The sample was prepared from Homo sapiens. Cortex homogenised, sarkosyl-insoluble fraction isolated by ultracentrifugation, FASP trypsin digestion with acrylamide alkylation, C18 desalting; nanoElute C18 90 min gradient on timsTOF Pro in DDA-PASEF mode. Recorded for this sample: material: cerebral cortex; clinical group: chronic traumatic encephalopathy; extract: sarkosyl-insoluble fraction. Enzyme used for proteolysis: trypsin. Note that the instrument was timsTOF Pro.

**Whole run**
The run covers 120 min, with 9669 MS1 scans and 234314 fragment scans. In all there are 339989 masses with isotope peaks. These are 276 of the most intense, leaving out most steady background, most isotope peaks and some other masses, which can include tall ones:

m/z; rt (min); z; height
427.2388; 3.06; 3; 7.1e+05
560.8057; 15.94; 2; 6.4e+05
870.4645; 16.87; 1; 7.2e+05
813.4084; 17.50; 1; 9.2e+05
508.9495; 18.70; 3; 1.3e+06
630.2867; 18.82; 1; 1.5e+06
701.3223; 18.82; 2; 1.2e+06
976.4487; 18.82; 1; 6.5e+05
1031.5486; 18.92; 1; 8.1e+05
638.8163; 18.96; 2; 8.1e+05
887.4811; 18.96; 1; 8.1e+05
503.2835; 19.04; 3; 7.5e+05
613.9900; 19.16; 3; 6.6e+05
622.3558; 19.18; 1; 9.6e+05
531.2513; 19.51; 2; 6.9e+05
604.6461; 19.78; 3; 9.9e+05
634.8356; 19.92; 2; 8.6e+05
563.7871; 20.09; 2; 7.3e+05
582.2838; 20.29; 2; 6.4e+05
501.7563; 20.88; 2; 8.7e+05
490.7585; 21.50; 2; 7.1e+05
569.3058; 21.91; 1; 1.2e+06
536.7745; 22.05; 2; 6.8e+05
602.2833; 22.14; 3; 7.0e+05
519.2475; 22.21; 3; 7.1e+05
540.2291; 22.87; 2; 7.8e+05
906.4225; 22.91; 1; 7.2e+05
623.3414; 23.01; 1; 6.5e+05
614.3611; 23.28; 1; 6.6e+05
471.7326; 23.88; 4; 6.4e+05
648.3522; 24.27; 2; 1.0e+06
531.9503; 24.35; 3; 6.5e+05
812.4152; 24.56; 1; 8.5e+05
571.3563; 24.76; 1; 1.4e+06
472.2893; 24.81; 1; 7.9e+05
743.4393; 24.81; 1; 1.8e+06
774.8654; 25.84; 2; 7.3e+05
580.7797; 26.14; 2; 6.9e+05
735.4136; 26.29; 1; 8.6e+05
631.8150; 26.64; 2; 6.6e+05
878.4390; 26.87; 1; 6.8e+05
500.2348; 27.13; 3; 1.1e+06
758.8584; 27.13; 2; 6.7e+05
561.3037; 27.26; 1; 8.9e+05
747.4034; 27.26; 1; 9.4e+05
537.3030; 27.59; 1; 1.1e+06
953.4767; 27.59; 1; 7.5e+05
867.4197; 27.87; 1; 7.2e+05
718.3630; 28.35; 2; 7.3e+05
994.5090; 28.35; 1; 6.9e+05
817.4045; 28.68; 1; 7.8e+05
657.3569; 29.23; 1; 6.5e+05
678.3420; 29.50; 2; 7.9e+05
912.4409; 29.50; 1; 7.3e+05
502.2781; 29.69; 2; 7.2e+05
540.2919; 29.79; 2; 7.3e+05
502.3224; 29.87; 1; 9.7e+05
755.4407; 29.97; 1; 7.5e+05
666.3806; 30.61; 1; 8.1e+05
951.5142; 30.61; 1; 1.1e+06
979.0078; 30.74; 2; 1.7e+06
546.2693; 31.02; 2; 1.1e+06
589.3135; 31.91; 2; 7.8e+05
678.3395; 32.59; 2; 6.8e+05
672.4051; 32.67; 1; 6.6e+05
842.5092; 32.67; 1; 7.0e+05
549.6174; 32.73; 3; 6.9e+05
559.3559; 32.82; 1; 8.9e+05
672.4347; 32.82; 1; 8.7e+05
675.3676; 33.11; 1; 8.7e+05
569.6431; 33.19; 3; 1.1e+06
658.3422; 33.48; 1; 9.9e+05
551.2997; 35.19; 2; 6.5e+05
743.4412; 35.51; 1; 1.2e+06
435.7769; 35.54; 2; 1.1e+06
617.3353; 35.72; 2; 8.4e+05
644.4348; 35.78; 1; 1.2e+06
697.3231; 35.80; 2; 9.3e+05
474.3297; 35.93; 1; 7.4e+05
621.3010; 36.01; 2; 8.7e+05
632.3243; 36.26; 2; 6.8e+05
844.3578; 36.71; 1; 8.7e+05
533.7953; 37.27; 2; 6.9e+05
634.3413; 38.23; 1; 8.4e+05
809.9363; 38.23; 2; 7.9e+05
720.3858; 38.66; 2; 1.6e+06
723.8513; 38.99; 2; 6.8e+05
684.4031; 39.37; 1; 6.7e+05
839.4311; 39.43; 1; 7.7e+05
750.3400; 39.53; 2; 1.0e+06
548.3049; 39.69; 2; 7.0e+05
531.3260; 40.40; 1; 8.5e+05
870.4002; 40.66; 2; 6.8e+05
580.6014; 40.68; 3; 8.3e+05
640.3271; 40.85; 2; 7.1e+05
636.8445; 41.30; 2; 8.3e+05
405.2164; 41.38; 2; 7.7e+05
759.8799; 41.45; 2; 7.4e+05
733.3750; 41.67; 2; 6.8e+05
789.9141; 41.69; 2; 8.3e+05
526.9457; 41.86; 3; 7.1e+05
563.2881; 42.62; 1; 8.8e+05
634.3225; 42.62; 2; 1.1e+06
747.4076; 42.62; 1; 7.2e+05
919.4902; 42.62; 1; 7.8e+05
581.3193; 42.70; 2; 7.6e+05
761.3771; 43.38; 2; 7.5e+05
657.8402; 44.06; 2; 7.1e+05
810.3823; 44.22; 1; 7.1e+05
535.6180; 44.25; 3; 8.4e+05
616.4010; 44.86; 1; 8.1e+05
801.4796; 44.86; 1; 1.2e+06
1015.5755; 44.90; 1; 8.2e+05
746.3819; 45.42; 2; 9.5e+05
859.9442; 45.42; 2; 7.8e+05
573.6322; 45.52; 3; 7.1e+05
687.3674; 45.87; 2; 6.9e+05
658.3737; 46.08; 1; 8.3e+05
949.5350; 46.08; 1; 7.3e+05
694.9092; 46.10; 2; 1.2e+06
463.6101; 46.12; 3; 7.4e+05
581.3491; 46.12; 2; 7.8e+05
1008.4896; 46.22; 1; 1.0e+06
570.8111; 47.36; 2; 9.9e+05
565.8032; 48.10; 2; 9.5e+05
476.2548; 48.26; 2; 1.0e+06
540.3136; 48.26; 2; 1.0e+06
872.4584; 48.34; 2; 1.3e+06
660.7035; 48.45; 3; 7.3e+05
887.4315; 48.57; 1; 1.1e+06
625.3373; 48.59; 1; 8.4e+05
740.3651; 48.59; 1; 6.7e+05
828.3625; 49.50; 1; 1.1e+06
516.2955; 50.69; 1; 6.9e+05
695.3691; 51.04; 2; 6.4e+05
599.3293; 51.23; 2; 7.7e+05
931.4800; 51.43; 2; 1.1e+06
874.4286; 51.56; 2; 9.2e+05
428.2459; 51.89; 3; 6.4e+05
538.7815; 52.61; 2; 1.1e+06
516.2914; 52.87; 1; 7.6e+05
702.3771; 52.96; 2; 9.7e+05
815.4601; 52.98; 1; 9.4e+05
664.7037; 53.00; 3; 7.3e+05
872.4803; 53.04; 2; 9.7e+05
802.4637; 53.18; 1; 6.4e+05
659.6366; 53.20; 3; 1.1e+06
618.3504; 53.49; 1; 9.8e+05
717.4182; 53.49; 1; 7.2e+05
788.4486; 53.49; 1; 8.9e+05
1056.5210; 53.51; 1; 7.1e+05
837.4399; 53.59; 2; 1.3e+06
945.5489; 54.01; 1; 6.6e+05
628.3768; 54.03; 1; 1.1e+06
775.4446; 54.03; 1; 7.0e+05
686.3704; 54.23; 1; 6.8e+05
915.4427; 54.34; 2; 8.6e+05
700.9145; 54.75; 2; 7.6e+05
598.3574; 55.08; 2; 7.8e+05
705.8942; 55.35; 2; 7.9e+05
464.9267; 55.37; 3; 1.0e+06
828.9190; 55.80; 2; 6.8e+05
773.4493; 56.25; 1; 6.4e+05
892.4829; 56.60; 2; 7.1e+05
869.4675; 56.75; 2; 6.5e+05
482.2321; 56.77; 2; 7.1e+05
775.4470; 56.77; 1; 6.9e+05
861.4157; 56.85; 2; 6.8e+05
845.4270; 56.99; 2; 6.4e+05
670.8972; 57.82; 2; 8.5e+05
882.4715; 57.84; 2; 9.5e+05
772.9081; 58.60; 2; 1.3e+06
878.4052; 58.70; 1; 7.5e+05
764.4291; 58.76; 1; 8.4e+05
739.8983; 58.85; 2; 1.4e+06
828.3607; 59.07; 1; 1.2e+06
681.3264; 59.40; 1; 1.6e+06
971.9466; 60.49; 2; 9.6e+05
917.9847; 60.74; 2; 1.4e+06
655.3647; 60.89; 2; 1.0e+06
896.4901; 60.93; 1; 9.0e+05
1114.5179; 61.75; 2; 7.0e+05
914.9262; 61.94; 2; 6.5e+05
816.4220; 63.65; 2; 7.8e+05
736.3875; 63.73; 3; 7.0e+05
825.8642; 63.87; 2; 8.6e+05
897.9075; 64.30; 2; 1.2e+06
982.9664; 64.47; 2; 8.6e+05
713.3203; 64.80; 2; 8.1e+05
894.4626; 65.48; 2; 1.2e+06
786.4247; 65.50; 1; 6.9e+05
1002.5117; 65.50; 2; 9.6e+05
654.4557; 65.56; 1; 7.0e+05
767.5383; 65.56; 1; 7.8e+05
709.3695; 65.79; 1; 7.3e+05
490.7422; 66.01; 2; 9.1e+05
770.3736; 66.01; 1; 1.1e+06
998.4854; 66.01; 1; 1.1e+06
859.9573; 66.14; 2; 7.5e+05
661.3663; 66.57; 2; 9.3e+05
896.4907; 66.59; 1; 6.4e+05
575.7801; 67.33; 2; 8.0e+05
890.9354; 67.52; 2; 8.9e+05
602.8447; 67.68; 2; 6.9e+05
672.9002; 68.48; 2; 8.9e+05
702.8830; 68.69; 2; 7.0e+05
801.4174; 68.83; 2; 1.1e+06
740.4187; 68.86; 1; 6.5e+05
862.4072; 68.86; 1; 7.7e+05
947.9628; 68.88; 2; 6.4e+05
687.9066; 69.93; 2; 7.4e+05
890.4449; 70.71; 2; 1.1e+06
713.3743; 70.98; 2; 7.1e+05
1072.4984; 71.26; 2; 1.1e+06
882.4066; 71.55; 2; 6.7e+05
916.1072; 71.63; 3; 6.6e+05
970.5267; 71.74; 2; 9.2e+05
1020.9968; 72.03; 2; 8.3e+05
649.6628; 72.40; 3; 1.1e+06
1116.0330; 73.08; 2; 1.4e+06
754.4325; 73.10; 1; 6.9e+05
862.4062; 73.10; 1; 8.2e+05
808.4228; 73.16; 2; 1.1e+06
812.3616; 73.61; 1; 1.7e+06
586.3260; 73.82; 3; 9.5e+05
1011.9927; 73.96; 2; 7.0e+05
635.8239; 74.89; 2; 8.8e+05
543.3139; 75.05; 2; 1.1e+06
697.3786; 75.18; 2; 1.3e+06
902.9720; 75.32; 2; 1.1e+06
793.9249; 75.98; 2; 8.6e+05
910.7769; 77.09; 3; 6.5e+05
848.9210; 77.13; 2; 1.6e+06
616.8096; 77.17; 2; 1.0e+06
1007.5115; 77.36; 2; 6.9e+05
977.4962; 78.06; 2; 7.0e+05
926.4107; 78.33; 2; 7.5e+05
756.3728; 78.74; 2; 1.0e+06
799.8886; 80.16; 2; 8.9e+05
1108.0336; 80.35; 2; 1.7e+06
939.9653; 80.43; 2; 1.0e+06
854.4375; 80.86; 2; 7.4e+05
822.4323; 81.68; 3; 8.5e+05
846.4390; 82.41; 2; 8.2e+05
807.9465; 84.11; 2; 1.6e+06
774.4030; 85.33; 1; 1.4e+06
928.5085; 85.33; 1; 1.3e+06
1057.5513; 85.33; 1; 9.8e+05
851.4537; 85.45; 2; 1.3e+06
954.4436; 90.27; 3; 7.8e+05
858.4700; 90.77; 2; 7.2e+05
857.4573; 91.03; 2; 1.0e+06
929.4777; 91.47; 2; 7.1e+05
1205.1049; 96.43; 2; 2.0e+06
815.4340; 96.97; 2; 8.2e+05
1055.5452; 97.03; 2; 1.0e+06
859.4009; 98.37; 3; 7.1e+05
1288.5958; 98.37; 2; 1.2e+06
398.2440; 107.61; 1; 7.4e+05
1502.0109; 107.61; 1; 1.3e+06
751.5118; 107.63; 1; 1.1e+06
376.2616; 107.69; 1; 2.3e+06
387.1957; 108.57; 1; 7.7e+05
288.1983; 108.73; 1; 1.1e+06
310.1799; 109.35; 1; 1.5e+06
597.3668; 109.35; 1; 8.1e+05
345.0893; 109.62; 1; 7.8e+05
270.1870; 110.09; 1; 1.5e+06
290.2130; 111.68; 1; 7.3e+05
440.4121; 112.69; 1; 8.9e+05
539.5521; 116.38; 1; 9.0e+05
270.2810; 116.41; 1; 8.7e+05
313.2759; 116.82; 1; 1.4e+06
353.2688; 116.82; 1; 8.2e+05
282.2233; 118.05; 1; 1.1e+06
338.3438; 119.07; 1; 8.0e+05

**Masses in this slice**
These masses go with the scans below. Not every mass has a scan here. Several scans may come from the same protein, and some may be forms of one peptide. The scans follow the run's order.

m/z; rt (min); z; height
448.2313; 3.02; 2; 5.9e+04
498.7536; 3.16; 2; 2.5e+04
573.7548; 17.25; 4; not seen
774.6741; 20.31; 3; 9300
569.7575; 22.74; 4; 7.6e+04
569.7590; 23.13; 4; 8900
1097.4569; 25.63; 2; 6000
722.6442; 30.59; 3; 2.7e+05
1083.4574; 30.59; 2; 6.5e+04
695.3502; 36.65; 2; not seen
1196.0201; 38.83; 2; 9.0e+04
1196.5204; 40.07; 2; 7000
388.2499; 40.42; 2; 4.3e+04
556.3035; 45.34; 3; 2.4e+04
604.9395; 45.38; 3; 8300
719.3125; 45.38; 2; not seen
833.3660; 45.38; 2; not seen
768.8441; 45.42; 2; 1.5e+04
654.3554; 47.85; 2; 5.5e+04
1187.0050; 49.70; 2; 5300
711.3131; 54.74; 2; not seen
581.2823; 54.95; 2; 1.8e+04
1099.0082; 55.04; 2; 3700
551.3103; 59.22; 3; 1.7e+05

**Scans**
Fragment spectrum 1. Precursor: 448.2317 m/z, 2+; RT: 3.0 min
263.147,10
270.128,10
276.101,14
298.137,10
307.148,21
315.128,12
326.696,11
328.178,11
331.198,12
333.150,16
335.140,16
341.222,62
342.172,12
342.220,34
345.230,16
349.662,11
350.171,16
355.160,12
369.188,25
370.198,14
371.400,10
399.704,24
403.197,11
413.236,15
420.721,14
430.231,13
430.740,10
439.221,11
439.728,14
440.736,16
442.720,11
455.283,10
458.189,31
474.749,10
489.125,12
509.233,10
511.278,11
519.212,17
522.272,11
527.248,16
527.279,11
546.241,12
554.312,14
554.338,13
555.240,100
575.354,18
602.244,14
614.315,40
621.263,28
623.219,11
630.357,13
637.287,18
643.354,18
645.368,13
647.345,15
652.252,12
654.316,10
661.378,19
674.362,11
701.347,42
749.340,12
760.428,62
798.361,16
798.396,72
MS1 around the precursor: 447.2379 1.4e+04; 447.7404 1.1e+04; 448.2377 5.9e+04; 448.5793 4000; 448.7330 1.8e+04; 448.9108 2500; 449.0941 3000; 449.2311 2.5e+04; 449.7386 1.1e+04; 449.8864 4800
Labelled peaks: 341.22 y3 +PPK, 527.28 y5 +GE, 614.32 y6 +S, 701.35 y7 +S, 798.40 y8 +P, 399.70 y8^2, 555.24 b6, 749.34 b8 +PP, 342.17 y7-H2O^2, 527.25 a6, 439.22 precursor-H2O^2, 458.19 internal-PSSGE
Interpretation: PPSSGEPPK
How sure: 0.99
From: Microtubule-associated protein tau (MAPT, P10636)

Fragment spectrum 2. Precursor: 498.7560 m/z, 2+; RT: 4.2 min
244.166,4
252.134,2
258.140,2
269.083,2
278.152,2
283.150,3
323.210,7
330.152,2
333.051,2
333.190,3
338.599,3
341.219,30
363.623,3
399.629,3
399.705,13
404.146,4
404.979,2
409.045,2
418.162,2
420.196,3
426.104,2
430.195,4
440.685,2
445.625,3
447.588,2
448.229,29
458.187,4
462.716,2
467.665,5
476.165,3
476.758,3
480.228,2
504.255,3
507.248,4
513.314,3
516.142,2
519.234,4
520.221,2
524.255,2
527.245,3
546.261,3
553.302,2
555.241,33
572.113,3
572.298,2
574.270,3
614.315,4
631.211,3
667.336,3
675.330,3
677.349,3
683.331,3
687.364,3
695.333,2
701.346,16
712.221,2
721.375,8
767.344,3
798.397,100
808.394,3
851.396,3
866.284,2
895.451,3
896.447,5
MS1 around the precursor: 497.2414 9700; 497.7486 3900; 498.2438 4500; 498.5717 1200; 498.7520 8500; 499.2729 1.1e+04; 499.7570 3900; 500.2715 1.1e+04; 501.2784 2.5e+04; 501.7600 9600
Against scan 1, the neutral mass is about 101.05 Da heavier. Shared peaks include that scan's y3, y6, y7, y8 and y8^2.
Labelled peaks: 244.17 y2 +PK, 341.22 y3 +P, 614.32 y6 +SGE, 701.35 y7 +S, 798.40 y8 +P, 399.71 y8^2, 895.45 y9 +P, 448.23 y9^2, 527.25 b6, 323.21 y3-H2O, 683.33 y7-H2O, 278.15 b3-H2O, 458.19 internal-PSSGE, 555.24 internal-PPSSGE
Interpretation: TPPSSGEPPK
How sure: 0.99
From: Microtubule-associated protein tau (MAPT, P10636)

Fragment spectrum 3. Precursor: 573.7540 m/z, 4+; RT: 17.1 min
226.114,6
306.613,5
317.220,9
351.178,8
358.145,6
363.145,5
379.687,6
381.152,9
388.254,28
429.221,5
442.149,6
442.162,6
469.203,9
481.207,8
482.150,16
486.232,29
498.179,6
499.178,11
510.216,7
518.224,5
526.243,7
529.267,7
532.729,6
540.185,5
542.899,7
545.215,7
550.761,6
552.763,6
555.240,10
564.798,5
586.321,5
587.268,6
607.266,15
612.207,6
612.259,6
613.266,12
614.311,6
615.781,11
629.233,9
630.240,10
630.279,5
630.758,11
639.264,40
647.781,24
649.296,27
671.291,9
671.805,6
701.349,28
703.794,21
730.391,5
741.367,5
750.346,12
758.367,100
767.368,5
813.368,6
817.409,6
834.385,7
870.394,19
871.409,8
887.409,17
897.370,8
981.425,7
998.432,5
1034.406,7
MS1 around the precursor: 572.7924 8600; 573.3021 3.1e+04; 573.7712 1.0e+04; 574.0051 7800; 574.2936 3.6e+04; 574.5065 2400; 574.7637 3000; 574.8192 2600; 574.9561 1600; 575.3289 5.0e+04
Labelled peaks: 317.22 y3 +GLK, 388.25 y4 +A, 586.32 y6 +T[-18.0106]D, 701.35 y7 +D, 351.18 y7^2, 758.37 y8 +G, 379.69 y8^2, 887.41 y9 +E, 486.23 b5, 649.30 b6 +Y, 750.35 b7 +T, 897.37 b8 +M[+15.9949], 639.26 b11^2 +HQD, 469.20 b12^3 +Q, 870.39 y9-NH3, 998.43 y10-NH3, 226.11 b2-H2O, 630.76 b11-NH3^2, 381.15 internal-HQD
Interpretation: KDQGGYTM[+15.9949]HQDQEGDT[-18.0106]DAGLK
How sure: 0.45
Other candidates: KDQGGYTM[+15.9949]HQDQEGDTD[-18.0106]AGLK, probability 0.30; KDQGGYTM[+15.9949]HQDQEGD[-18.0106]TDAGLK, probability 0.10
The peaks do not settle the modification site.
From: Microtubule-associated protein tau (MAPT, P10636)

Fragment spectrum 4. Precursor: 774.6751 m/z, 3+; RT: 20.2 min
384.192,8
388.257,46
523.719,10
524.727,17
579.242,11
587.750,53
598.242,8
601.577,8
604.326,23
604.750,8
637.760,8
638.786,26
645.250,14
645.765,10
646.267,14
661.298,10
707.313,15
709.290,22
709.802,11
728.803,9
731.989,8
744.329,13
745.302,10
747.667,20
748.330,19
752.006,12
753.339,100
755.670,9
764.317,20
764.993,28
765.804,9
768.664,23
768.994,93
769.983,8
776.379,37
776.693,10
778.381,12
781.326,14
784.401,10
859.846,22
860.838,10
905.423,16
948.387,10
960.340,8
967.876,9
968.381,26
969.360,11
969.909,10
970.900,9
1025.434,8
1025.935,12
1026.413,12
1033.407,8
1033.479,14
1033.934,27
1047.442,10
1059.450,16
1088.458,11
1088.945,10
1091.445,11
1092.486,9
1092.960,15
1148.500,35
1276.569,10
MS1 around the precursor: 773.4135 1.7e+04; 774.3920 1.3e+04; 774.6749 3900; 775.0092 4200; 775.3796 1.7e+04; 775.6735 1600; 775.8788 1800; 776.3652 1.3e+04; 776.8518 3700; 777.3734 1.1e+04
Labelled peaks: 388.26 y4, 604.33 y6 +TD, 776.38 y8 +GD, 905.42 y9 +E, 1033.48 y10 +Q, 1148.50 y11 +D, 1276.57 y12 +Q, 638.79 y12^2, 707.31 y13^2 +H, 1025.94 y19^2, 523.72 b9^2, 587.75 b10^2 +Q, 709.29 b12^2 +DQ, 859.85 b15^2 +EGD, 967.88 b17^2 +TD, 1088.46 b20^2 +AGL, 764.32 y14-NH3^2, 579.24 b10-NH3^2, 768.66 precursor-H2O^3, 768.99 precursor-NH3^3
Interpretation: [+27.9949]-KDQGGYTMHQDQEGDTDAGLK
How sure: 0.50
Other candidates: KDQGGYT[+27.9949]MHQDQEGDTDAGLK, probability 0.05; another sequence or form, probability 0.45
The peaks do not settle the modification site.
From: Microtubule-associated protein tau (MAPT, P10636), if the peptide is right

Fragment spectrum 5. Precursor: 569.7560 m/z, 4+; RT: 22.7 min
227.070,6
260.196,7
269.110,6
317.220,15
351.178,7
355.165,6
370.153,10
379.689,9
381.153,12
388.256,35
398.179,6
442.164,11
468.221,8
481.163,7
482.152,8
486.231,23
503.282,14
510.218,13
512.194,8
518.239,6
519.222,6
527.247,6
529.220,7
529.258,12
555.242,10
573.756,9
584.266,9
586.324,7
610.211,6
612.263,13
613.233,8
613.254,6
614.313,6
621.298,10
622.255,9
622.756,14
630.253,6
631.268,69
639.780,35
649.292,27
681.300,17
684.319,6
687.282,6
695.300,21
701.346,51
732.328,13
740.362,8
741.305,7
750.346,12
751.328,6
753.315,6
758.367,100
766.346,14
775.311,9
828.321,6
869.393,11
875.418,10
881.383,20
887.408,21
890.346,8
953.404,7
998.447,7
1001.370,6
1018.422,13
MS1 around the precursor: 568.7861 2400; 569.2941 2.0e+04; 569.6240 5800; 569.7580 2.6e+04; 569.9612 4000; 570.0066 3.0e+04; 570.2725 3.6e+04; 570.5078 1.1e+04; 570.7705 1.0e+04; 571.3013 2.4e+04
Labelled peaks: 260.20 y2 +LK, 317.22 y3 +G, 388.26 y4 +A, 503.28 y5 +D, 586.32 y6 +T[-18.0106], 701.35 y7 +D, 351.18 y7^2, 758.37 y8 +G, 379.69 y8^2, 887.41 y9 +E, 486.23 b5, 649.29 b6 +Y, 750.35 b7 +T, 881.38 b8 +M, 573.76 b10^2 +HQ, 631.27 b11^2 +D, 695.30 b12^2 +Q, 630.25 b17^3, 684.32 y7-NH3, 740.36 y8-H2O, 869.39 y9-H2O, 998.45 y10-NH3, 355.17 b3-NH3, 468.22 b5-H2O, 732.33 b7-H2O, 622.26 b11-H2O^2, 622.76 b11-NH3^2, 621.30 a6, 370.15 internal-TMH, 381.15 internal-HQD, 512.19 internal-MHQD
Interpretation: KDQGGYTMHQDQEGDT[-18.0106]DAGLK
How sure: 0.70
Other candidates: KDQGGYTMHQDQEGD[-18.0106]TDAGLK, probability 0.15; another sequence or form, probability 0.15
The peaks do not settle the modification site.
From: Microtubule-associated protein tau (MAPT, P10636)

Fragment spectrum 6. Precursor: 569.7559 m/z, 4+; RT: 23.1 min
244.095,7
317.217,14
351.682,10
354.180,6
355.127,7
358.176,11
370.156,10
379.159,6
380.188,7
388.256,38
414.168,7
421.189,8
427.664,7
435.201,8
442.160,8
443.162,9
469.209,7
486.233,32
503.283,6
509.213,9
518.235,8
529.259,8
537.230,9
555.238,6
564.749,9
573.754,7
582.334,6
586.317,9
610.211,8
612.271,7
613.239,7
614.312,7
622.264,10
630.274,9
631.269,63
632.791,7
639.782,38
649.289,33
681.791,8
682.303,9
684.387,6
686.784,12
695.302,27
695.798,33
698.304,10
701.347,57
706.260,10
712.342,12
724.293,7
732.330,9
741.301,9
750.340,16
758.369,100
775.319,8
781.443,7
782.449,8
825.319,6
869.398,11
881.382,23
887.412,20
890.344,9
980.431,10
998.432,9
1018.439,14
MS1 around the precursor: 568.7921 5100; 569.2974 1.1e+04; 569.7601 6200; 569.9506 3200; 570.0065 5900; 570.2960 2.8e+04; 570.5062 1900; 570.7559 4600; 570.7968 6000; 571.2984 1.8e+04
Labelled peaks: 317.22 y3 +GLK, 388.26 y4 +A, 503.28 y5 +D, 586.32 y6 +T[-18.0106], 701.35 y7 +D, 758.37 y8 +G, 887.41 y9 +E, 698.30 y13^2, 486.23 b5, 649.29 b6 +Y, 750.34 b7 +T, 881.38 b8 +M, 1018.44 b9 +H, 573.75 b10^2 +Q, 631.27 b11^2 +D, 695.30 b12^2 +Q, 869.40 y9-H2O, 435.20 y9-H2O^2, 998.43 y10-NH3, 354.18 b3-H2O, 469.21 b5-NH3, 732.33 b7-H2O, 564.75 b10-H2O^2, 622.26 b11-H2O^2, 686.78 b12-NH3^2, 244.10 internal-DQ, 370.16 internal-TMH, 379.16 internal-GGYT, 509.21 internal-HQDQ, 695.80 b12^2 M+1
Interpretation: KDQGGYTMHQDQEGDT[-18.0106]DAGLK
How sure: 0.70
Other candidates: KDQGGYTMHQDQEGD[-18.0106]TDAGLK, probability 0.15; another sequence or form, probability 0.15
The peaks do not settle the modification site.
From: Microtubule-associated protein tau (MAPT, P10636)

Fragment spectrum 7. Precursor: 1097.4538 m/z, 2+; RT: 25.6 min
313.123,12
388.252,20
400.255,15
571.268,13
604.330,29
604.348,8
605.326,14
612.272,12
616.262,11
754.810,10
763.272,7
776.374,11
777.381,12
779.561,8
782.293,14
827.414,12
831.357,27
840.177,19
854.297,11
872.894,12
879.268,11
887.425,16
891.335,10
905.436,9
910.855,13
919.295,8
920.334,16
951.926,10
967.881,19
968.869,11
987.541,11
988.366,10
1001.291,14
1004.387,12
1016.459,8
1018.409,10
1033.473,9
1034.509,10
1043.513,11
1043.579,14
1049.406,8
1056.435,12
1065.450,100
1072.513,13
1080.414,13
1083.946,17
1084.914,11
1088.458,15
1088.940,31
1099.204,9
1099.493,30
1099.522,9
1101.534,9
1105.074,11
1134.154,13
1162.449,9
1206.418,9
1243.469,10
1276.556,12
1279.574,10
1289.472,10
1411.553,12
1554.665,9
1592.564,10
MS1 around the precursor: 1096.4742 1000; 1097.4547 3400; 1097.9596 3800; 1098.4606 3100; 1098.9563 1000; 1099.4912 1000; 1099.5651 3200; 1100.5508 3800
Labelled peaks: 388.25 y4, 604.33 y6 +TD, 776.37 y8 +GD, 1033.47 y10 +QE, 1276.56 y12 +QD, 1289.47 b11, 763.27 b7-H2O, 1088.94 precursor-NH3^2
Interpretation: [+27.9949]-DQGGYTMHQDQEGDTDAGLK
How sure: 0.35
Other candidates: another sequence or form, probability 0.65
From: Microtubule-associated protein tau (MAPT, P10636), if the peptide is right

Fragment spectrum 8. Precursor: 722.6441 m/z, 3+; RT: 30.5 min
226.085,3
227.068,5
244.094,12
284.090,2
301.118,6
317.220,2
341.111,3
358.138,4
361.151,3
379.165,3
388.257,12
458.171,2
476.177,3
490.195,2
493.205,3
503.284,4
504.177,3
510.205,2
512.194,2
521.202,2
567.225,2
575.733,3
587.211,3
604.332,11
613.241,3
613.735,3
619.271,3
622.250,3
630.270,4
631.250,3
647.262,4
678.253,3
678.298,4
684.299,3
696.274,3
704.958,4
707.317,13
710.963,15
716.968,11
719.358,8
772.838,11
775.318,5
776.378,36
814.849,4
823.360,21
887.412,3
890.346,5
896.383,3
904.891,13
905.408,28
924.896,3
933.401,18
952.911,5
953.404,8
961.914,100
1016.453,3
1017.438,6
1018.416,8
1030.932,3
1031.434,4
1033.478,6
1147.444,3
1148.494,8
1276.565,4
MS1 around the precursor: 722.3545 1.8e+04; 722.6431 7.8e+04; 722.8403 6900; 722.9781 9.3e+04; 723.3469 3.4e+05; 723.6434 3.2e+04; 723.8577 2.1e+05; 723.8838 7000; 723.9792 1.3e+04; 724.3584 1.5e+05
Labelled peaks: 317.22 y3 +GLK, 388.26 y4 +A, 503.28 y5 +D, 604.33 y6 +T, 719.36 y7 +D, 776.38 y8 +G, 905.41 y9 +E, 1033.48 y10 +Q, 1148.49 y11 +D, 1276.57 y12 +Q, 707.32 y13^2 +H, 772.84 y14^2 +M, 823.36 y15^2 +T, 904.89 y16^2 +Y, 933.40 y17^2 +G, 961.91 y18^2 +G, 684.30 y19^3 +Q, 244.09 b2 +DQ, 301.12 b3 +G, 358.14 b4 +G, 521.20 b5 +Y, 622.25 b6 +T, 890.35 b8 +MH, 1018.42 b9 +Q, 567.23 b10^2 +D, 631.25 b11^2 +Q, 887.41 y9-H2O, 1016.45 y10-NH3, 630.27 y12-NH3^2, 814.85 y15-NH3^2, 896.38 y16-NH3^2, 924.90 y17-NH3^2, 952.91 y18-H2O^2, 953.40 y18-NH3^2, 1017.44 y19-NH3^2, 226.09 b2-H2O, 227.07 b2-NH3, 284.09 b3-NH3, 341.11 b4-NH3, 504.18 b5-NH3, 493.21 a5, 716.97 precursor-NH3^3, 379.17 internal-GGYT, 512.19 internal-MHQD
Interpretation: DQGGYTMHQDQEGDTDAGLK
How sure: 0.99
From: Microtubule-associated protein tau (MAPT, P10636)

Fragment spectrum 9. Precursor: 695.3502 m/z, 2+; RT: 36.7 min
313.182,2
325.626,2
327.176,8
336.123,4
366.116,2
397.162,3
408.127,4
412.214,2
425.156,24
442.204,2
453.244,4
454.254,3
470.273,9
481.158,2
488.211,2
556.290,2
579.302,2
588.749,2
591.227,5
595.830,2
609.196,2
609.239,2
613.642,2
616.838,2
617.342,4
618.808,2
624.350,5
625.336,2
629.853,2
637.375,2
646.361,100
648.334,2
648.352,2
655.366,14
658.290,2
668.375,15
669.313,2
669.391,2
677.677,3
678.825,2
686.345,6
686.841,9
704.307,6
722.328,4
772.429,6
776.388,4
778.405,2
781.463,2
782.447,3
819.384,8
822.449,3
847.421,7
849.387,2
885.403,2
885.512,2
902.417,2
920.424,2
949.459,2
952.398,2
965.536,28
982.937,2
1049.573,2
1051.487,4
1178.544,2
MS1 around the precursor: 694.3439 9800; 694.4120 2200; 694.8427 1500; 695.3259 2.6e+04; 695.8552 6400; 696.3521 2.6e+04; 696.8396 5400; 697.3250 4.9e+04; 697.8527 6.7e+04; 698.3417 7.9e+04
Labelled peaks: 470.27 y4, 668.38 y6 +PT, 781.46 y7 +L, 965.54 y9 +PS, 425.16 b3 +SRT[+79.9663], 609.24 b5 +PS, 722.33 b6 +L, 819.38 b7 +P, 920.42 b8 +T, 453.24 y4-NH3, 327.18 b3-H3PO4, 408.13 b3-NH3, 591.23 b5-H2O, 624.35 b6-H3PO4, 704.31 b6-H2O, 822.45 b8-H3PO4, 902.42 b8-H2O, 397.16 a3, 646.36 precursor-H3PO4^2, 686.35 precursor-H2O^2, 686.84 precursor-NH3^2
Interpretation: SRT[+79.9663]PSLPTPPTR
How sure: 0.65
Other candidates: S[+79.9663]RTPSLPTPPTR, probability 0.05; another sequence or form, probability 0.30
The peaks do not settle the modification site.
From: Microtubule-associated protein tau (MAPT, P10636), if the peptide is right

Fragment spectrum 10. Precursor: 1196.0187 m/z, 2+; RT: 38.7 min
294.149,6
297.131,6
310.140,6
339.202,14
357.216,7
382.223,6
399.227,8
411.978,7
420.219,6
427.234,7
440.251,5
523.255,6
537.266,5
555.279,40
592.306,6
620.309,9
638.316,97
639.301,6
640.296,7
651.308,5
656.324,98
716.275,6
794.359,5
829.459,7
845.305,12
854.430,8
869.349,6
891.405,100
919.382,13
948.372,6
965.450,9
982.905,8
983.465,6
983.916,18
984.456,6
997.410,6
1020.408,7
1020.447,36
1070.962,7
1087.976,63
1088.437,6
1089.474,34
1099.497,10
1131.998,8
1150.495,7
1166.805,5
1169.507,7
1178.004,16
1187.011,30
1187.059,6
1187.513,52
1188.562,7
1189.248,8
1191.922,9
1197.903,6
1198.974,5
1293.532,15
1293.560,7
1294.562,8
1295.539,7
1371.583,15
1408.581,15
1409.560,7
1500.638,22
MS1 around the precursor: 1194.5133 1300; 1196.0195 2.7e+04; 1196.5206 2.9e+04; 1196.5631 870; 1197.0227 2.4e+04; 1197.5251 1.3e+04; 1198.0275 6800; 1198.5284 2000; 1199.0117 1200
Labelled peaks: 794.36 y8, 891.41 y9 +P, 1020.45 y10 +E, 1293.53 y13 +GSE, 1408.58 y14 +D, 982.91 y19^2, 1087.98 y21^2 +PL, 555.28 b5, 656.32 b6 +T, 854.43 b8 +PT, 983.47 b9 +E, 1371.58 b13, 1500.64 b14 +E, 537.27 b5-H2O, 638.32 b6-H2O, 639.30 b6-NH3, 965.45 b9-H2O, 1187.01 precursor-H2O^2, 1187.51 precursor-NH3^2, 339.20 internal-PLQ, 440.25 internal-PLQT
Interpretation: ESPLQTPTEDGSEEPGSETSDAK
How sure: 0.90
From: Microtubule-associated protein tau (MAPT, P10636)

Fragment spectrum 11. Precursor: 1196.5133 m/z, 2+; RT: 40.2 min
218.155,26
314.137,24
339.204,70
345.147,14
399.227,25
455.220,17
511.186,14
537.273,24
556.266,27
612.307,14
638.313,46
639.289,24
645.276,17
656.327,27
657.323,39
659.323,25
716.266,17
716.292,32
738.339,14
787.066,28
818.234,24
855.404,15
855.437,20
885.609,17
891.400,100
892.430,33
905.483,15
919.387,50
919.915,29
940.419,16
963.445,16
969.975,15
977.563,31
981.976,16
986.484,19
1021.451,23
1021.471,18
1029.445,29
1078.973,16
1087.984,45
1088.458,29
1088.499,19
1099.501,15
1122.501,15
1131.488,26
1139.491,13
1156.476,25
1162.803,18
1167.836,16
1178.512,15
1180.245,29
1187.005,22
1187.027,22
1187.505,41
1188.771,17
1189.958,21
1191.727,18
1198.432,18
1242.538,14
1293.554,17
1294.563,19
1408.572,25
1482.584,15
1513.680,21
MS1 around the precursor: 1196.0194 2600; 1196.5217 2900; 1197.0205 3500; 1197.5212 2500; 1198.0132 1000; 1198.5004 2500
Labelled peaks: 891.40 y9, 1293.55 y13, 1408.57 y14 +D, 1087.98 y21^2, 1131.49 y22^2 +S, 314.14 b3 +ESP, 656.33 b6 +LQT, 1242.54 b12, 1078.97 y21-H2O^2, 1122.50 y22-H2O^2, 537.27 b5-H2O, 638.31 b6-H2O, 639.29 b6-NH3, 1187.01 precursor-H2O^2, 1187.51 precursor-NH3^2, 339.20 internal-PLQ, 1294.56 y13 M+1
Interpretation: ESPLQTPTEDGSEEPGSETSDAK with an M+1 precursor
How sure: 0.55
Other candidates: another sequence or form, probability 0.45
From: Microtubule-associated protein tau (MAPT, P10636), if the peptide is right

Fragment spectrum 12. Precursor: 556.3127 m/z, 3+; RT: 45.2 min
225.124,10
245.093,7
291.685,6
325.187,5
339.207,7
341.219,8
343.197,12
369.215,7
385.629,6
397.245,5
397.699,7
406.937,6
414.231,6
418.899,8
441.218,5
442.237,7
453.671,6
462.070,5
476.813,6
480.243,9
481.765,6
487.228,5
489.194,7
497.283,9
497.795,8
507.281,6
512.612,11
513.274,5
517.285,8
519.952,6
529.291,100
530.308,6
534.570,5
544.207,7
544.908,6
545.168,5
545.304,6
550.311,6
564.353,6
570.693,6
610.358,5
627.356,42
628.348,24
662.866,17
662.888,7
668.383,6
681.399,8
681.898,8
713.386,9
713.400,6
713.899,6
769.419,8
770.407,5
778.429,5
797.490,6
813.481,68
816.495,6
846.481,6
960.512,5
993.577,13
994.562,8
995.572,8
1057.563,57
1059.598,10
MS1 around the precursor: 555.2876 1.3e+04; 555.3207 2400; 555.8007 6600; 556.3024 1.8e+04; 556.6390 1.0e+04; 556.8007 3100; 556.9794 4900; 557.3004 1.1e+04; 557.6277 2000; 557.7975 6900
Labelled peaks: 813.48 y7, 960.51 y8 +M[+15.9949], 1057.56 y9 +P, 529.29 y9^2, 627.36 y11^2 +PV, 662.87 y12^2 +A, 713.39 y13^2 +T, 343.20 b3 +LQT, 414.23 b4 +A, 610.36 b6 +PV, 225.12 b2-NH3, 325.19 b3-H2O, 550.31 precursor-H2O^3, 245.09 internal-PM[+15.9949], 369.22 internal-TAPV, 441.22 internal-PVPM[+15.9949]
Interpretation: LQTAPVPM[+15.9949]PDLKNVK
How sure: 0.90
From: Microtubule-associated protein tau (MAPT, P10636)

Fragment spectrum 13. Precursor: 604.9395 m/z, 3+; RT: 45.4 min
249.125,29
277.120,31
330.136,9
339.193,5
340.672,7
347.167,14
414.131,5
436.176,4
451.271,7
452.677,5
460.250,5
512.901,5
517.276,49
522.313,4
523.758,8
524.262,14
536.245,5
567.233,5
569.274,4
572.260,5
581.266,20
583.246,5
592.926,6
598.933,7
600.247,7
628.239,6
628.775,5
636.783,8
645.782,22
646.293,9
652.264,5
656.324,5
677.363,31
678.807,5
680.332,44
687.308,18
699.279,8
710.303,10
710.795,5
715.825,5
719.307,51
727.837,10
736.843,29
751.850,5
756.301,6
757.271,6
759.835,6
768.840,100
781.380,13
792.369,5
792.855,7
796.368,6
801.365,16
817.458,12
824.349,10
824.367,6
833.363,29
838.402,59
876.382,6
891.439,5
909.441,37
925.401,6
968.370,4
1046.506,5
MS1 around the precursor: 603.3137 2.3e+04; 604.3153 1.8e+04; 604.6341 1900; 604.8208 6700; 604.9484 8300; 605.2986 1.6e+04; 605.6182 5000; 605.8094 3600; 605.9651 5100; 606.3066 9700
Labelled peaks: 347.17 y3 +GDR, 460.25 y4 +L, 517.28 y5 +G, 680.33 y6 +Y, 340.67 y6^2, 781.38 y7 +T, 838.40 y8 +G, 909.44 y9 +A, 1046.51 y10 +H, 523.76 y10^2, 581.27 y11^2 +D, 645.78 y12^2 +E, 719.31 y13^2 +M[+15.9949], 768.84 y14^2 +V, 833.36 y15^2 +E, 277.12 b2 +FE, 652.26 b5 +VM[+15.9949]E, 452.68 b7^2 +DH, 567.23 b10^2 +AGT, 330.14 y3-NH3, 891.44 y9-H2O, 572.26 y11-H2O^2, 636.78 y12-H2O^2, 687.31 y13-CH4SO^2, 710.30 y13-H2O^2, 710.80 y13-NH3^2, 736.84 y14-CH4SO^2, 759.84 y14-H2O^2, 801.37 y15-CH4SO^2, 824.35 y15-H2O^2, 249.13 a2, 598.93 precursor-H2O^3
Interpretation: FEVM[+15.9949]EDHAGTYGLGDR
How sure: 0.99
From: Microtubule-associated protein tau (MAPT, P10636)

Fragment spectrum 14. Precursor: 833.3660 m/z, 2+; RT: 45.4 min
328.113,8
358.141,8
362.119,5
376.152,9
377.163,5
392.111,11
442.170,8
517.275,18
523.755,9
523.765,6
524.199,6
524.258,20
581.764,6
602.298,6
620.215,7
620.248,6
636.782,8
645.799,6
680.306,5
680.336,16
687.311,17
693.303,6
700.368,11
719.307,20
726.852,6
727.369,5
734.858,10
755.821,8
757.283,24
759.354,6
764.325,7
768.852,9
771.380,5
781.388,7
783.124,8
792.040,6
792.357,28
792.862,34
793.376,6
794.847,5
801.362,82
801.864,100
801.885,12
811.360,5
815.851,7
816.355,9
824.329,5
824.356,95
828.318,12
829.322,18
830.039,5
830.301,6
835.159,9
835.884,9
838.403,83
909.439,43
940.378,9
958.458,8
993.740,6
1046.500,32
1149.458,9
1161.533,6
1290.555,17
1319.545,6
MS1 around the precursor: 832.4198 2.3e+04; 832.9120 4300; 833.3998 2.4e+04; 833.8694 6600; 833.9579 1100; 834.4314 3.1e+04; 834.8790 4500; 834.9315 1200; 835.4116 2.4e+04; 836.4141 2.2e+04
Compared with scan 13, this peptide measures about 147.08 Da lighter. Recurring here: that scan's y6, y7, y8, y9, y10, y10^2, y13^2 and y14^2.
Labelled peaks: 517.28 y5, 680.34 y6 +Y, 781.39 y7 +T, 838.40 y8 +G, 909.44 y9 +A, 1046.50 y10 +H, 523.76 y10^2, 1161.53 y11 +D, 1290.56 y12 +E, 645.80 y12^2, 719.31 y13^2 +M[+15.9949], 768.85 y14^2 +V, 376.15 b3 +EVM[+15.9949], 620.22 b5 +ED, 757.28 b6 +H, 828.32 b7 +A, 1149.46 b10 +GTY, 1319.55 b12 +GL, 636.78 y12-H2O^2, 687.31 y13-CH4SO^2, 358.14 b3-H2O, 764.33 b7-CH4SO, 801.36 precursor-CH4SO^2, 824.36 precursor-H2O^2, 392.11 internal-M[+15.9949]ED, 801.86 precursor-CH4SO^2 M+1
Interpretation: EVM[+15.9949]EDHAGTYGLGDR
How sure: 0.99
From: Microtubule-associated protein tau (MAPT, P10636)

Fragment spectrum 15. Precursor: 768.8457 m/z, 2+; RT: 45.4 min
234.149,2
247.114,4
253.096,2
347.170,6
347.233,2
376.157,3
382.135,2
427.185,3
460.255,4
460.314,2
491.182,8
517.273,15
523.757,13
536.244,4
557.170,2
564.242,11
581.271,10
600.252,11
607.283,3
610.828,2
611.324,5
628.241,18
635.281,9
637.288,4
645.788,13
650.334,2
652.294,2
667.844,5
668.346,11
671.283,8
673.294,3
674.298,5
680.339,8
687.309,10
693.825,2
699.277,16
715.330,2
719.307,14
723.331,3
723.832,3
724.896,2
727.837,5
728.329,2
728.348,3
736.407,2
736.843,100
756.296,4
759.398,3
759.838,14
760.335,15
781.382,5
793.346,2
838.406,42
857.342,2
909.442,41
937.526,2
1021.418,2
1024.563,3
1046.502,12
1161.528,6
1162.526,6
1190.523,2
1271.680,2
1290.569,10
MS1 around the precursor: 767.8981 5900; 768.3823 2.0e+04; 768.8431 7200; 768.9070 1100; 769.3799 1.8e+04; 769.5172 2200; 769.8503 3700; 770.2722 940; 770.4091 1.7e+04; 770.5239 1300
Relative to scan 14, this peptide measures about 129.04 Da lighter. Recurring here: scan 14's y8, y9, y10, y10^2, y11, y12, y12^2 and y13^2. Moved by the same mass: scan 14's b3 to 247.11 (b2 here), b5 to 491.18 (b4 here), b6 to 628.24 (b5 here), b7 to 699.28 (b6 here), b12 to 1190.52 (b11 here).
Labelled peaks: 347.17 y3 +GDR, 460.26 y4 +L, 517.27 y5 +G, 680.34 y6 +Y, 781.38 y7 +T, 838.41 y8 +G, 909.44 y9 +A, 1046.50 y10 +H, 523.76 y10^2, 1161.53 y11 +D, 581.27 y11^2, 1290.57 y12 +E, 645.79 y12^2, 719.31 y13^2 +M[+15.9949], 247.11 b2 +VM[+15.9949], 376.16 b3 +E, 491.18 b4 +D, 628.24 b5 +H, 699.28 b6 +A, 756.30 b7 +G, 857.34 b8 +T, 1190.52 b11 +YGL, 687.31 y13-CH4SO^2, 427.19 b4-CH4SO, 564.24 b5-CH4SO, 635.28 b6-CH4SO, 793.35 b8-CH4SO, 671.28 a6, 1162.53 a11, 736.84 precursor-CH4SO^2, 759.84 precursor-H2O^2, 760.34 precursor-NH3^2, 382.14 internal-EDH
Interpretation: VM[+15.9949]EDHAGTYGLGDR
How sure: 0.99
From: Microtubule-associated protein tau (MAPT, P10636)

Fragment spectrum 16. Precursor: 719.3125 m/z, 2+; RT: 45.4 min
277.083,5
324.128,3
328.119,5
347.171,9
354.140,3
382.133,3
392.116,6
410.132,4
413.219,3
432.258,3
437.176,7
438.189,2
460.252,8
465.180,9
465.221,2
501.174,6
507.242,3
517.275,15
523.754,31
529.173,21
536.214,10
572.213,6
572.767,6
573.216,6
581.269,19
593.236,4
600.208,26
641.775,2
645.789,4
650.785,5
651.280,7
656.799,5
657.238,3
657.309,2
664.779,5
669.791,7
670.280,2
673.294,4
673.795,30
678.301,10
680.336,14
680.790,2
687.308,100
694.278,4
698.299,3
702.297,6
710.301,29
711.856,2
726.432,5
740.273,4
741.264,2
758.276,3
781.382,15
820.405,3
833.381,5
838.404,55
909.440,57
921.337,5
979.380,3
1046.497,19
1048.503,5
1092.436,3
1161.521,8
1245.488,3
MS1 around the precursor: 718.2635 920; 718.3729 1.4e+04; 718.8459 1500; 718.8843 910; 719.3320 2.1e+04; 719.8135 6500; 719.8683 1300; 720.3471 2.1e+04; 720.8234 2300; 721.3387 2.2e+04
Relative to scan 15, this peptide measures about 99.07 Da lighter. Shared peaks include scan 15's y7, y8, y9, y10, y10^2, y11, y11^2 and y12^2. Moved by the same mass: that scan's b3 to 277.08 (b2 here), b4 to 392.12 (b3 here), b5 to 529.17 (b4 here), b6 to 600.21 (b5 here), b7 to 657.24 (b6 here).
Labelled peaks: 347.17 y3 +GDR, 460.25 y4 +L, 517.28 y5 +G, 680.34 y6 +Y, 781.38 y7 +T, 838.40 y8 +G, 909.44 y9 +A, 1046.50 y10 +H, 523.75 y10^2, 1161.52 y11 +D, 581.27 y11^2, 645.79 y12^2 +E, 277.08 b2 +M[+15.9949]E, 392.12 b3 +D, 529.17 b4 +H, 600.21 b5 +A, 657.24 b6 +G, 758.28 b7 +T, 921.34 b8 +Y, 820.41 y8-H2O, 694.28 b7-CH4SO, 740.27 b7-H2O, 1245.49 b12-H2O, 501.17 a4, 572.21 a5, 687.31 precursor-CH4SO^2, 710.30 precursor-H2O^2, 324.13 internal-DHA, 382.13 internal-EDH
Interpretation: M[+15.9949]EDHAGTYGLGDR
How sure: 0.99
From: Microtubule-associated protein tau (MAPT, P10636)

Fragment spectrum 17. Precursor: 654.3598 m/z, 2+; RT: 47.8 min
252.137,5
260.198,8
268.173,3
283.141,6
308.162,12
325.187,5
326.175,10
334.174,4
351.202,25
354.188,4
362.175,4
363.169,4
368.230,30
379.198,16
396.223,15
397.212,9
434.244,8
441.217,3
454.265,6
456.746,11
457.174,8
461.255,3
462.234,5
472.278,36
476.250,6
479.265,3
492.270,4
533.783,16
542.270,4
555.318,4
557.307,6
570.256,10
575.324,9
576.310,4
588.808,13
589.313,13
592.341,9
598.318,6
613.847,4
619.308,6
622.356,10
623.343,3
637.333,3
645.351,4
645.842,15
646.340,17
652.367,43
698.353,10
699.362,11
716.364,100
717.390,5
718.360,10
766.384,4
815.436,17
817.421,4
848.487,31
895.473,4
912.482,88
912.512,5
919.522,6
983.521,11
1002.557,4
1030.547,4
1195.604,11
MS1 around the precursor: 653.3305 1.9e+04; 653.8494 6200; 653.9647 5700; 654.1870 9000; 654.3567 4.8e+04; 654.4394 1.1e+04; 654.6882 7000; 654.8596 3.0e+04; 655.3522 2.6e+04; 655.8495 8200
Labelled peaks: 260.20 y2 +LK, 472.28 y4 +PD, 619.31 y5 +M[+15.9949], 716.36 y6 +P, 815.44 y7 +V, 912.48 y8 +P, 456.75 y8^2, 983.52 y9 +A, 492.27 y9^2, 533.78 y10^2 +T[-18.0106], 325.19 b3 +LQT[-18.0106], 396.22 b4 +A, 592.34 b6 +PV, 454.27 y4-H2O, 652.37 y6-CH4SO, 698.35 y6-H2O, 848.49 y8-CH4SO, 895.47 y8-NH3, 919.52 y9-CH4SO, 1002.56 y10-CH4SO, 588.81 y11-H2O^2, 308.16 b3-NH3, 379.20 b4-NH3, 476.25 b5-NH3, 575.32 b6-NH3, 368.23 a4, 622.36 precursor-CH4SO^2, 645.35 precursor-H2O^2, 645.84 precursor-NH3^2, 283.14 internal-QT[-18.0106]A, 351.20 internal-T[-18.0106]APV, 441.22 internal-PVPM[+15.9949], 457.17 internal-PM[+15.9949]PD, 570.26 internal-PM[+15.9949]PDL, 589.31 y11-H2O^2 M+1, 646.34 precursor-NH3^2 M+1
Interpretation: LQT[-18.0106]APVPM[+15.9949]PDLK
How sure: 0.70
Other candidates: QLT[-18.0106]APVPM[+15.9949]PDLK, probability 0.10; another sequence or form, probability 0.20
Two adjacent residues could be the other way round.
From: Microtubule-associated protein tau (MAPT, P10636), if the peptide is right

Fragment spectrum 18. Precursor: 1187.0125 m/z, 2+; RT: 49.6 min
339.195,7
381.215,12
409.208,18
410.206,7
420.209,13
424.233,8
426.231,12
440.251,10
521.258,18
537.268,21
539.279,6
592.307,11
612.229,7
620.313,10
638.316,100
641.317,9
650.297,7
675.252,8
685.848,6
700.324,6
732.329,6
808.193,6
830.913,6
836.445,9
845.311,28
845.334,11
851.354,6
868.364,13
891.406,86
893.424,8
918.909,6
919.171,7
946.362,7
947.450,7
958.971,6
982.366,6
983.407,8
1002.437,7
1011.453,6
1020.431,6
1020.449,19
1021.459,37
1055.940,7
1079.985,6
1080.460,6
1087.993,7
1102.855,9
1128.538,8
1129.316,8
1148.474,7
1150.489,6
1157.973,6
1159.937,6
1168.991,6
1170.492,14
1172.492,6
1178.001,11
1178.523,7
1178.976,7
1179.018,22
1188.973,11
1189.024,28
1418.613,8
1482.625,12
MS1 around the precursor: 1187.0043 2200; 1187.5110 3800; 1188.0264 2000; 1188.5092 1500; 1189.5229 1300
Labelled peaks: 420.21 y4, 521.26 y5 +T, 650.30 y6 +E, 891.41 y9 +PGS, 1020.45 y10 +E, 868.36 y17^2, 1087.99 y21^2, 409.21 b4, 537.27 b5 +Q, 638.32 b6 +T, 1482.63 b14, 1002.44 y10-H2O, 947.45 b9-H2O, 381.22 a4, 1178.00 precursor-H2O^2, 440.25 internal-PLQT
Interpretation: [-18.0106]-ESPLQTPTEDGSEEPGSETSDAK
How sure: 0.40
Other candidates: another sequence or form, probability 0.60
From: Microtubule-associated protein tau (MAPT, P10636), if the peptide is right

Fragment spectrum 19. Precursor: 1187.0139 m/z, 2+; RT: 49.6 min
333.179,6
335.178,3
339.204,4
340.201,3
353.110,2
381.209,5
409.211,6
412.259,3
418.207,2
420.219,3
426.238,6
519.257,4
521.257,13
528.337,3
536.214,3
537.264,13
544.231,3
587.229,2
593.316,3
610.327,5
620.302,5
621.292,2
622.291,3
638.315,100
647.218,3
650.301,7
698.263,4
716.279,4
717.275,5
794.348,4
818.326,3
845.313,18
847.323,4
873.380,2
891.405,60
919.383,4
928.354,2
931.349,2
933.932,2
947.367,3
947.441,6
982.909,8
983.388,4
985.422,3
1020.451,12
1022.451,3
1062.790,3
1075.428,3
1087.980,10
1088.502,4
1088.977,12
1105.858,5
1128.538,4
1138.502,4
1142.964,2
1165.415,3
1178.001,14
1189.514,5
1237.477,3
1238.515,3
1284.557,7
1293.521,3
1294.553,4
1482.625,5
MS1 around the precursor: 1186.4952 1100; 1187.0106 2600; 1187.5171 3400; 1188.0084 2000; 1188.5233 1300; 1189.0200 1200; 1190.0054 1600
Compared with scan 10, this peptide measures about 18.01 Da lighter. The peaks in common include that scan's y8, y9, y10, y13, y19^2 and y21^2. Moved by the same mass: scan 10's b5 to 537.26, b6 to 638.32, b14 to 1482.63.
Labelled peaks: 333.18 y3 +DAK, 521.26 y5 +TS, 650.30 y6 +E, 794.35 y8 +GS, 891.41 y9 +P, 1020.45 y10 +E, 1293.52 y13 +GSE, 982.91 y19^2, 1087.98 y21^2 +PL, 409.21 b4, 537.26 b5 +Q, 638.32 b6 +T, 1482.63 b14, 873.38 y9-H2O, 519.26 b5-H2O, 620.30 b6-H2O, 621.29 b6-NH3, 947.44 b9-H2O, 1178.00 precursor-H2O^2, 339.20 internal-PLQ, 426.24 internal-SPLQ, 587.23 internal-PTEDGS
Interpretation: [-18.0106]-ESPLQTPTEDGSEEPGSETSDAK
How sure: 0.75
Other candidates: another sequence or form, probability 0.25
From: Microtubule-associated protein tau (MAPT, P10636), if the peptide is right

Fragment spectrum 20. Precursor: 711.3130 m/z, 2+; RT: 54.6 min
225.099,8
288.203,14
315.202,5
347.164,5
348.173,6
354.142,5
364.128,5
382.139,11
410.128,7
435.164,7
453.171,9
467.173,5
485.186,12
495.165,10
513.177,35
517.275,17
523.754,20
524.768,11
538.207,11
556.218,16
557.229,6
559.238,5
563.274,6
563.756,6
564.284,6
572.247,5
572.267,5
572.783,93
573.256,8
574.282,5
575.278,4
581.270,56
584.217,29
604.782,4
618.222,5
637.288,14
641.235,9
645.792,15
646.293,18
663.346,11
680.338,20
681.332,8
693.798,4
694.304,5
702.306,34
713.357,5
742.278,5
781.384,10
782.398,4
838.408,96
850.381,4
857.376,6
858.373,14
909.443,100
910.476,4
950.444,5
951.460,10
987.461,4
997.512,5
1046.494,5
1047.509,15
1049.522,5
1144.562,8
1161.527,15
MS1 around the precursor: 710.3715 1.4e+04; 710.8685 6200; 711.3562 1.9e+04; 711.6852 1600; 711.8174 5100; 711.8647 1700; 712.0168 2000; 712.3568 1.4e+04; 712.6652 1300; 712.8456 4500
Relative to scan 16, this peptide measures about 16.00 Da lighter. Shared peaks include that scan's y7, y8, y9, y10, y10^2, y11, y11^2 and y12^2. Shifted by that mass: that scan's b4 to 513.18, b5 to 584.22, b6 to 641.24, b7 to 742.28.
Labelled peaks: 347.16 y3 +GDR, 517.28 y5 +GL, 680.34 y6 +Y, 781.38 y7 +T, 838.41 y8 +G, 909.44 y9 +A, 1046.49 y10 +H, 523.75 y10^2, 1161.53 y11 +D, 581.27 y11^2, 645.79 y12^2 +E, 513.18 b4, 584.22 b5 +A, 641.24 b6 +G, 742.28 b7 +T, 453.17 b8^2 +Y, 572.27 y11-H2O^2, 637.29 y12-NH3^2, 495.17 b4-H2O, 556.22 a5, 702.31 precursor-H2O^2, 364.13 internal-EDH-H2O, 382.14 internal-EDH, 646.29 y12^2 M+1
Interpretation: MEDHAGTYGLGDR
How sure: 0.99
From: Microtubule-associated protein tau (MAPT, P10636)

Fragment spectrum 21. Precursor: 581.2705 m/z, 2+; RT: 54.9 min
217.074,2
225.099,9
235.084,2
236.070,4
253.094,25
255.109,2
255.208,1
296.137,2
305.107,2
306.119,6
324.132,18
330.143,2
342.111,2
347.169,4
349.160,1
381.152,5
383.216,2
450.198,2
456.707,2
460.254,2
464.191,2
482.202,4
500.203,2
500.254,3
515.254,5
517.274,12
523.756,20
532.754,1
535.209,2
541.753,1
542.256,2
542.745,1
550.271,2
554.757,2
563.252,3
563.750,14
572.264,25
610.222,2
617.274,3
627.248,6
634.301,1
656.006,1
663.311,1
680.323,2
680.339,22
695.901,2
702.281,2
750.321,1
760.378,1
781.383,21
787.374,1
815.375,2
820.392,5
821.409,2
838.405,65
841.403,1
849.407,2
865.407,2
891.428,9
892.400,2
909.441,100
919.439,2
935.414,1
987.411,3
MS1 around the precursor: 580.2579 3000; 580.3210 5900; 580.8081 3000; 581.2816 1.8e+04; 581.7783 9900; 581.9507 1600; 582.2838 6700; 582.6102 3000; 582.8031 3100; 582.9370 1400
Relative to scan 20, the neutral mass is about 260.09 Da lighter. Recurring here: scan 20's y3, y5, y6, y7, y8, y9 and y10^2. Moved by the same mass: that scan's b4 to 253.09 (b2 here), b5 to 324.13 (b3 here), b6 to 381.15 (b4 here), b7 to 482.20 (b5 here).
Labelled peaks: 347.17 y3 +GDR, 460.25 y4 +L, 517.27 y5 +G, 680.34 y6 +Y, 781.38 y7 +T, 838.41 y8 +G, 909.44 y9 +A, 523.76 y10^2 +H, 253.09 b2 +DH, 324.13 b3 +A, 381.15 b4 +G, 482.20 b5 +T, 702.28 b7 +YG, 815.38 b8 +L, 987.41 b10 +GD, 330.14 y3-NH3, 500.25 y5-NH3, 663.31 y6-NH3, 820.39 y8-H2O, 891.43 y9-H2O, 235.08 b2-H2O, 306.12 b3-H2O, 464.19 b5-H2O, 627.25 b6-H2O, 225.10 a2, 296.14 a3, 787.37 a8, 572.26 precursor-H2O^2
Interpretation: DHAGTYGLGDR
How sure: 0.99
From: Microtubule-associated protein tau (MAPT, P10636)

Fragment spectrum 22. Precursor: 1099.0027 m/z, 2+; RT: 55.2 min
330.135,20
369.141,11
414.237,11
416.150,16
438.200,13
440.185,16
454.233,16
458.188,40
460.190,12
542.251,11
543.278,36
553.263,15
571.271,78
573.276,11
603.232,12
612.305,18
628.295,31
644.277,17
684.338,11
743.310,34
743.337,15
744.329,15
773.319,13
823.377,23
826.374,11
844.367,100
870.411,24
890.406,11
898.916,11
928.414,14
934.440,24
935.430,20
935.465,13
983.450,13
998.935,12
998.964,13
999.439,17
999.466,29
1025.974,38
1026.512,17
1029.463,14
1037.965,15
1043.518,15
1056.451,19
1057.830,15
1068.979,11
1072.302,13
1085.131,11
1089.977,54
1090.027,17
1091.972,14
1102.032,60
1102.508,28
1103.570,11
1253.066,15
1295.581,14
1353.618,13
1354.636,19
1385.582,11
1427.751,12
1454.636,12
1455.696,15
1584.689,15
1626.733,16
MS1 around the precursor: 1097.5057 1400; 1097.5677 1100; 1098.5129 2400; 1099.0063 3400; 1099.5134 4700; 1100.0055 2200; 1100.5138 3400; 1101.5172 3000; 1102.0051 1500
Labelled peaks: 612.31 y6, 1056.45 y10, 1353.62 y13 +PSL, 1626.73 y16 +GDT, 870.41 y17^2 +I, 898.92 y18^2 +G, 934.44 y19^2 +A, 998.96 y20^2 +E, 330.14 b3 +AEE, 458.19 b5 +AG, 571.27 b6 +I, 628.30 b7 +G, 743.31 b8 +D, 844.37 b9 +T, 1385.58 b14, 1025.97 b21^2, 890.41 y18-NH3^2, 440.19 b5-H2O, 553.26 b6-H2O, 543.28 a6, 1089.98 precursor-H2O^2, 999.47 y20^2 M+1
Interpretation: AEEAGIGDTPSLEDEAAGHVTQ
How sure: 0.99
From: Microtubule-associated protein tau (MAPT, P10636)

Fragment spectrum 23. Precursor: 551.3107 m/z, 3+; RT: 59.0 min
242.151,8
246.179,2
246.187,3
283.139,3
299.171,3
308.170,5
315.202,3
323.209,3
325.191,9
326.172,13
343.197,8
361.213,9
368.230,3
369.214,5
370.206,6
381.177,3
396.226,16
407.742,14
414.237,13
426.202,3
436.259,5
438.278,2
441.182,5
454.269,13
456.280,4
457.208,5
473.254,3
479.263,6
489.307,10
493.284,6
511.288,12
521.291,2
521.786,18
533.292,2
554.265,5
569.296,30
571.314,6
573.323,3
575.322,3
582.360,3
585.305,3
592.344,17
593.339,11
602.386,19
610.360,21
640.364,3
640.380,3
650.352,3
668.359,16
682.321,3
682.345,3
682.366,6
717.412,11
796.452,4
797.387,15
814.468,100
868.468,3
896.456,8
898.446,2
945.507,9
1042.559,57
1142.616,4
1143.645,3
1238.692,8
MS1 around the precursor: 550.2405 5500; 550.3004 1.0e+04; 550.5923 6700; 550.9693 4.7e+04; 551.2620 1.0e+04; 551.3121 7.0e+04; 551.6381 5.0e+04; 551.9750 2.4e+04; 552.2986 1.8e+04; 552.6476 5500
Compared with scan 12, the neutral mass is about 15.01 Da lighter. Recurring here: that scan's b3, b4 and b6. Shifted by that mass, divided by the ion's charge: scan 12's y8 to 945.51, y9 to 1042.56, y9^2 to 521.79.
Labelled peaks: 246.18 y2 +VK, 361.21 y3 +N[+0.9840], 489.31 y4 +K, 602.39 y5 +L, 717.41 y6 +D, 814.47 y7 +P, 407.74 y7^2, 945.51 y8 +M, 473.25 y8^2, 1042.56 y9 +P, 521.79 y9^2, 571.31 y10^2 +V, 1238.69 y11 +P, 242.15 b2 +LQ, 343.20 b3 +T, 414.24 b4 +A, 511.29 b5 +P, 610.36 b6 +V, 796.45 y7-H2O, 325.19 b3-H2O, 326.17 b3-NH3, 396.23 b4-H2O, 493.28 b5-H2O, 592.34 b6-H2O, 593.34 b6-NH3, 315.20 a3, 582.36 a6, 369.21 internal-TAPV, 441.18 internal-PMPD, 454.27 internal-PDLK, 456.28 internal-LKN[+0.9840]V, 554.27 internal-PMPDL, 569.30 internal-PDLKN[+0.9840], 668.36 internal-PDLKN[+0.9840]V
Interpretation: LQTAPVPMPDLKN[+0.9840]VK
How sure: 0.85
Other candidates: another sequence or form, probability 0.15
From: Microtubule-associated protein tau (MAPT, P10636)

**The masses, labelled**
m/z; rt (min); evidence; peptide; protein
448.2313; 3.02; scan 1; PPSSGEPPK; MAPT
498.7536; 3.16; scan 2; TPPSSGEPPK; MAPT
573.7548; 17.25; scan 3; KDQGGYTM[+15.9949]HQDQEGDT[-18.0106]DAGLK (site uncertain); MAPT
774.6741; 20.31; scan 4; [+27.9949]-KDQGGYTMHQDQEGDTDAGLK (uncertain); MAPT, if the peptide is right
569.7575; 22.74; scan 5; KDQGGYTMHQDQEGDT[-18.0106]DAGLK (site uncertain); MAPT
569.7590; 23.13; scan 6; KDQGGYTMHQDQEGDT[-18.0106]DAGLK (site uncertain); MAPT
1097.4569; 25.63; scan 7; [+27.9949]-DQGGYTMHQDQEGDTDAGLK (only a guess); MAPT, if the peptide is right
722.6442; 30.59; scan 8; DQGGYTMHQDQEGDTDAGLK; MAPT
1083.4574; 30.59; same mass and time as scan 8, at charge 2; DQGGYTMHQDQEGDTDAGLK; MAPT
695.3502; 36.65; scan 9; SRT[+79.9663]PSLPTPPTR (uncertain); MAPT, if the peptide is right
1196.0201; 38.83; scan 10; ESPLQTPTEDGSEEPGSETSDAK; MAPT
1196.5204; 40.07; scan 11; ESPLQTPTEDGSEEPGSETSDAK with an M+1 precursor (uncertain); MAPT, if the peptide is right
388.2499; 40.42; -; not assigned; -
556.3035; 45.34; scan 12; LQTAPVPM[+15.9949]PDLKNVK; MAPT
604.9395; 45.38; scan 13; FEVM[+15.9949]EDHAGTYGLGDR; MAPT
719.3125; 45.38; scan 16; M[+15.9949]EDHAGTYGLGDR; MAPT
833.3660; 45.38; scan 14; EVM[+15.9949]EDHAGTYGLGDR; MAPT
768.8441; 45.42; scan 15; VM[+15.9949]EDHAGTYGLGDR; MAPT
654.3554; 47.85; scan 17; LQT[-18.0106]APVPM[+15.9949]PDLK (uncertain); MAPT, if the peptide is right
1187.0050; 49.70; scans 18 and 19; [-18.0106]-ESPLQTPTEDGSEEPGSETSDAK (uncertain); MAPT, if the peptide is right
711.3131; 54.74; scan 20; MEDHAGTYGLGDR; MAPT
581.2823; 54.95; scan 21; DHAGTYGLGDR; MAPT
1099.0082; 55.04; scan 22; AEEAGIGDTPSLEDEAAGHVTQ; MAPT
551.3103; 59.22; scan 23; LQTAPVPMPDLKN[+0.9840]VK; MAPT

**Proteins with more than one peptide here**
- Scans 1, 2, 3, 5, 6, 8, 10, 12, 13, 14, 15, 16, 20, 21, 22 and 23: 12 peptides of Microtubule-associated protein tau (MAPT, P10636). These scans cover residues 8-67, 103-124, 498-507 and 560-574 of its 758 residues. Scans 4, 7, 9, 11, 17, 18 and 19 may belong here too.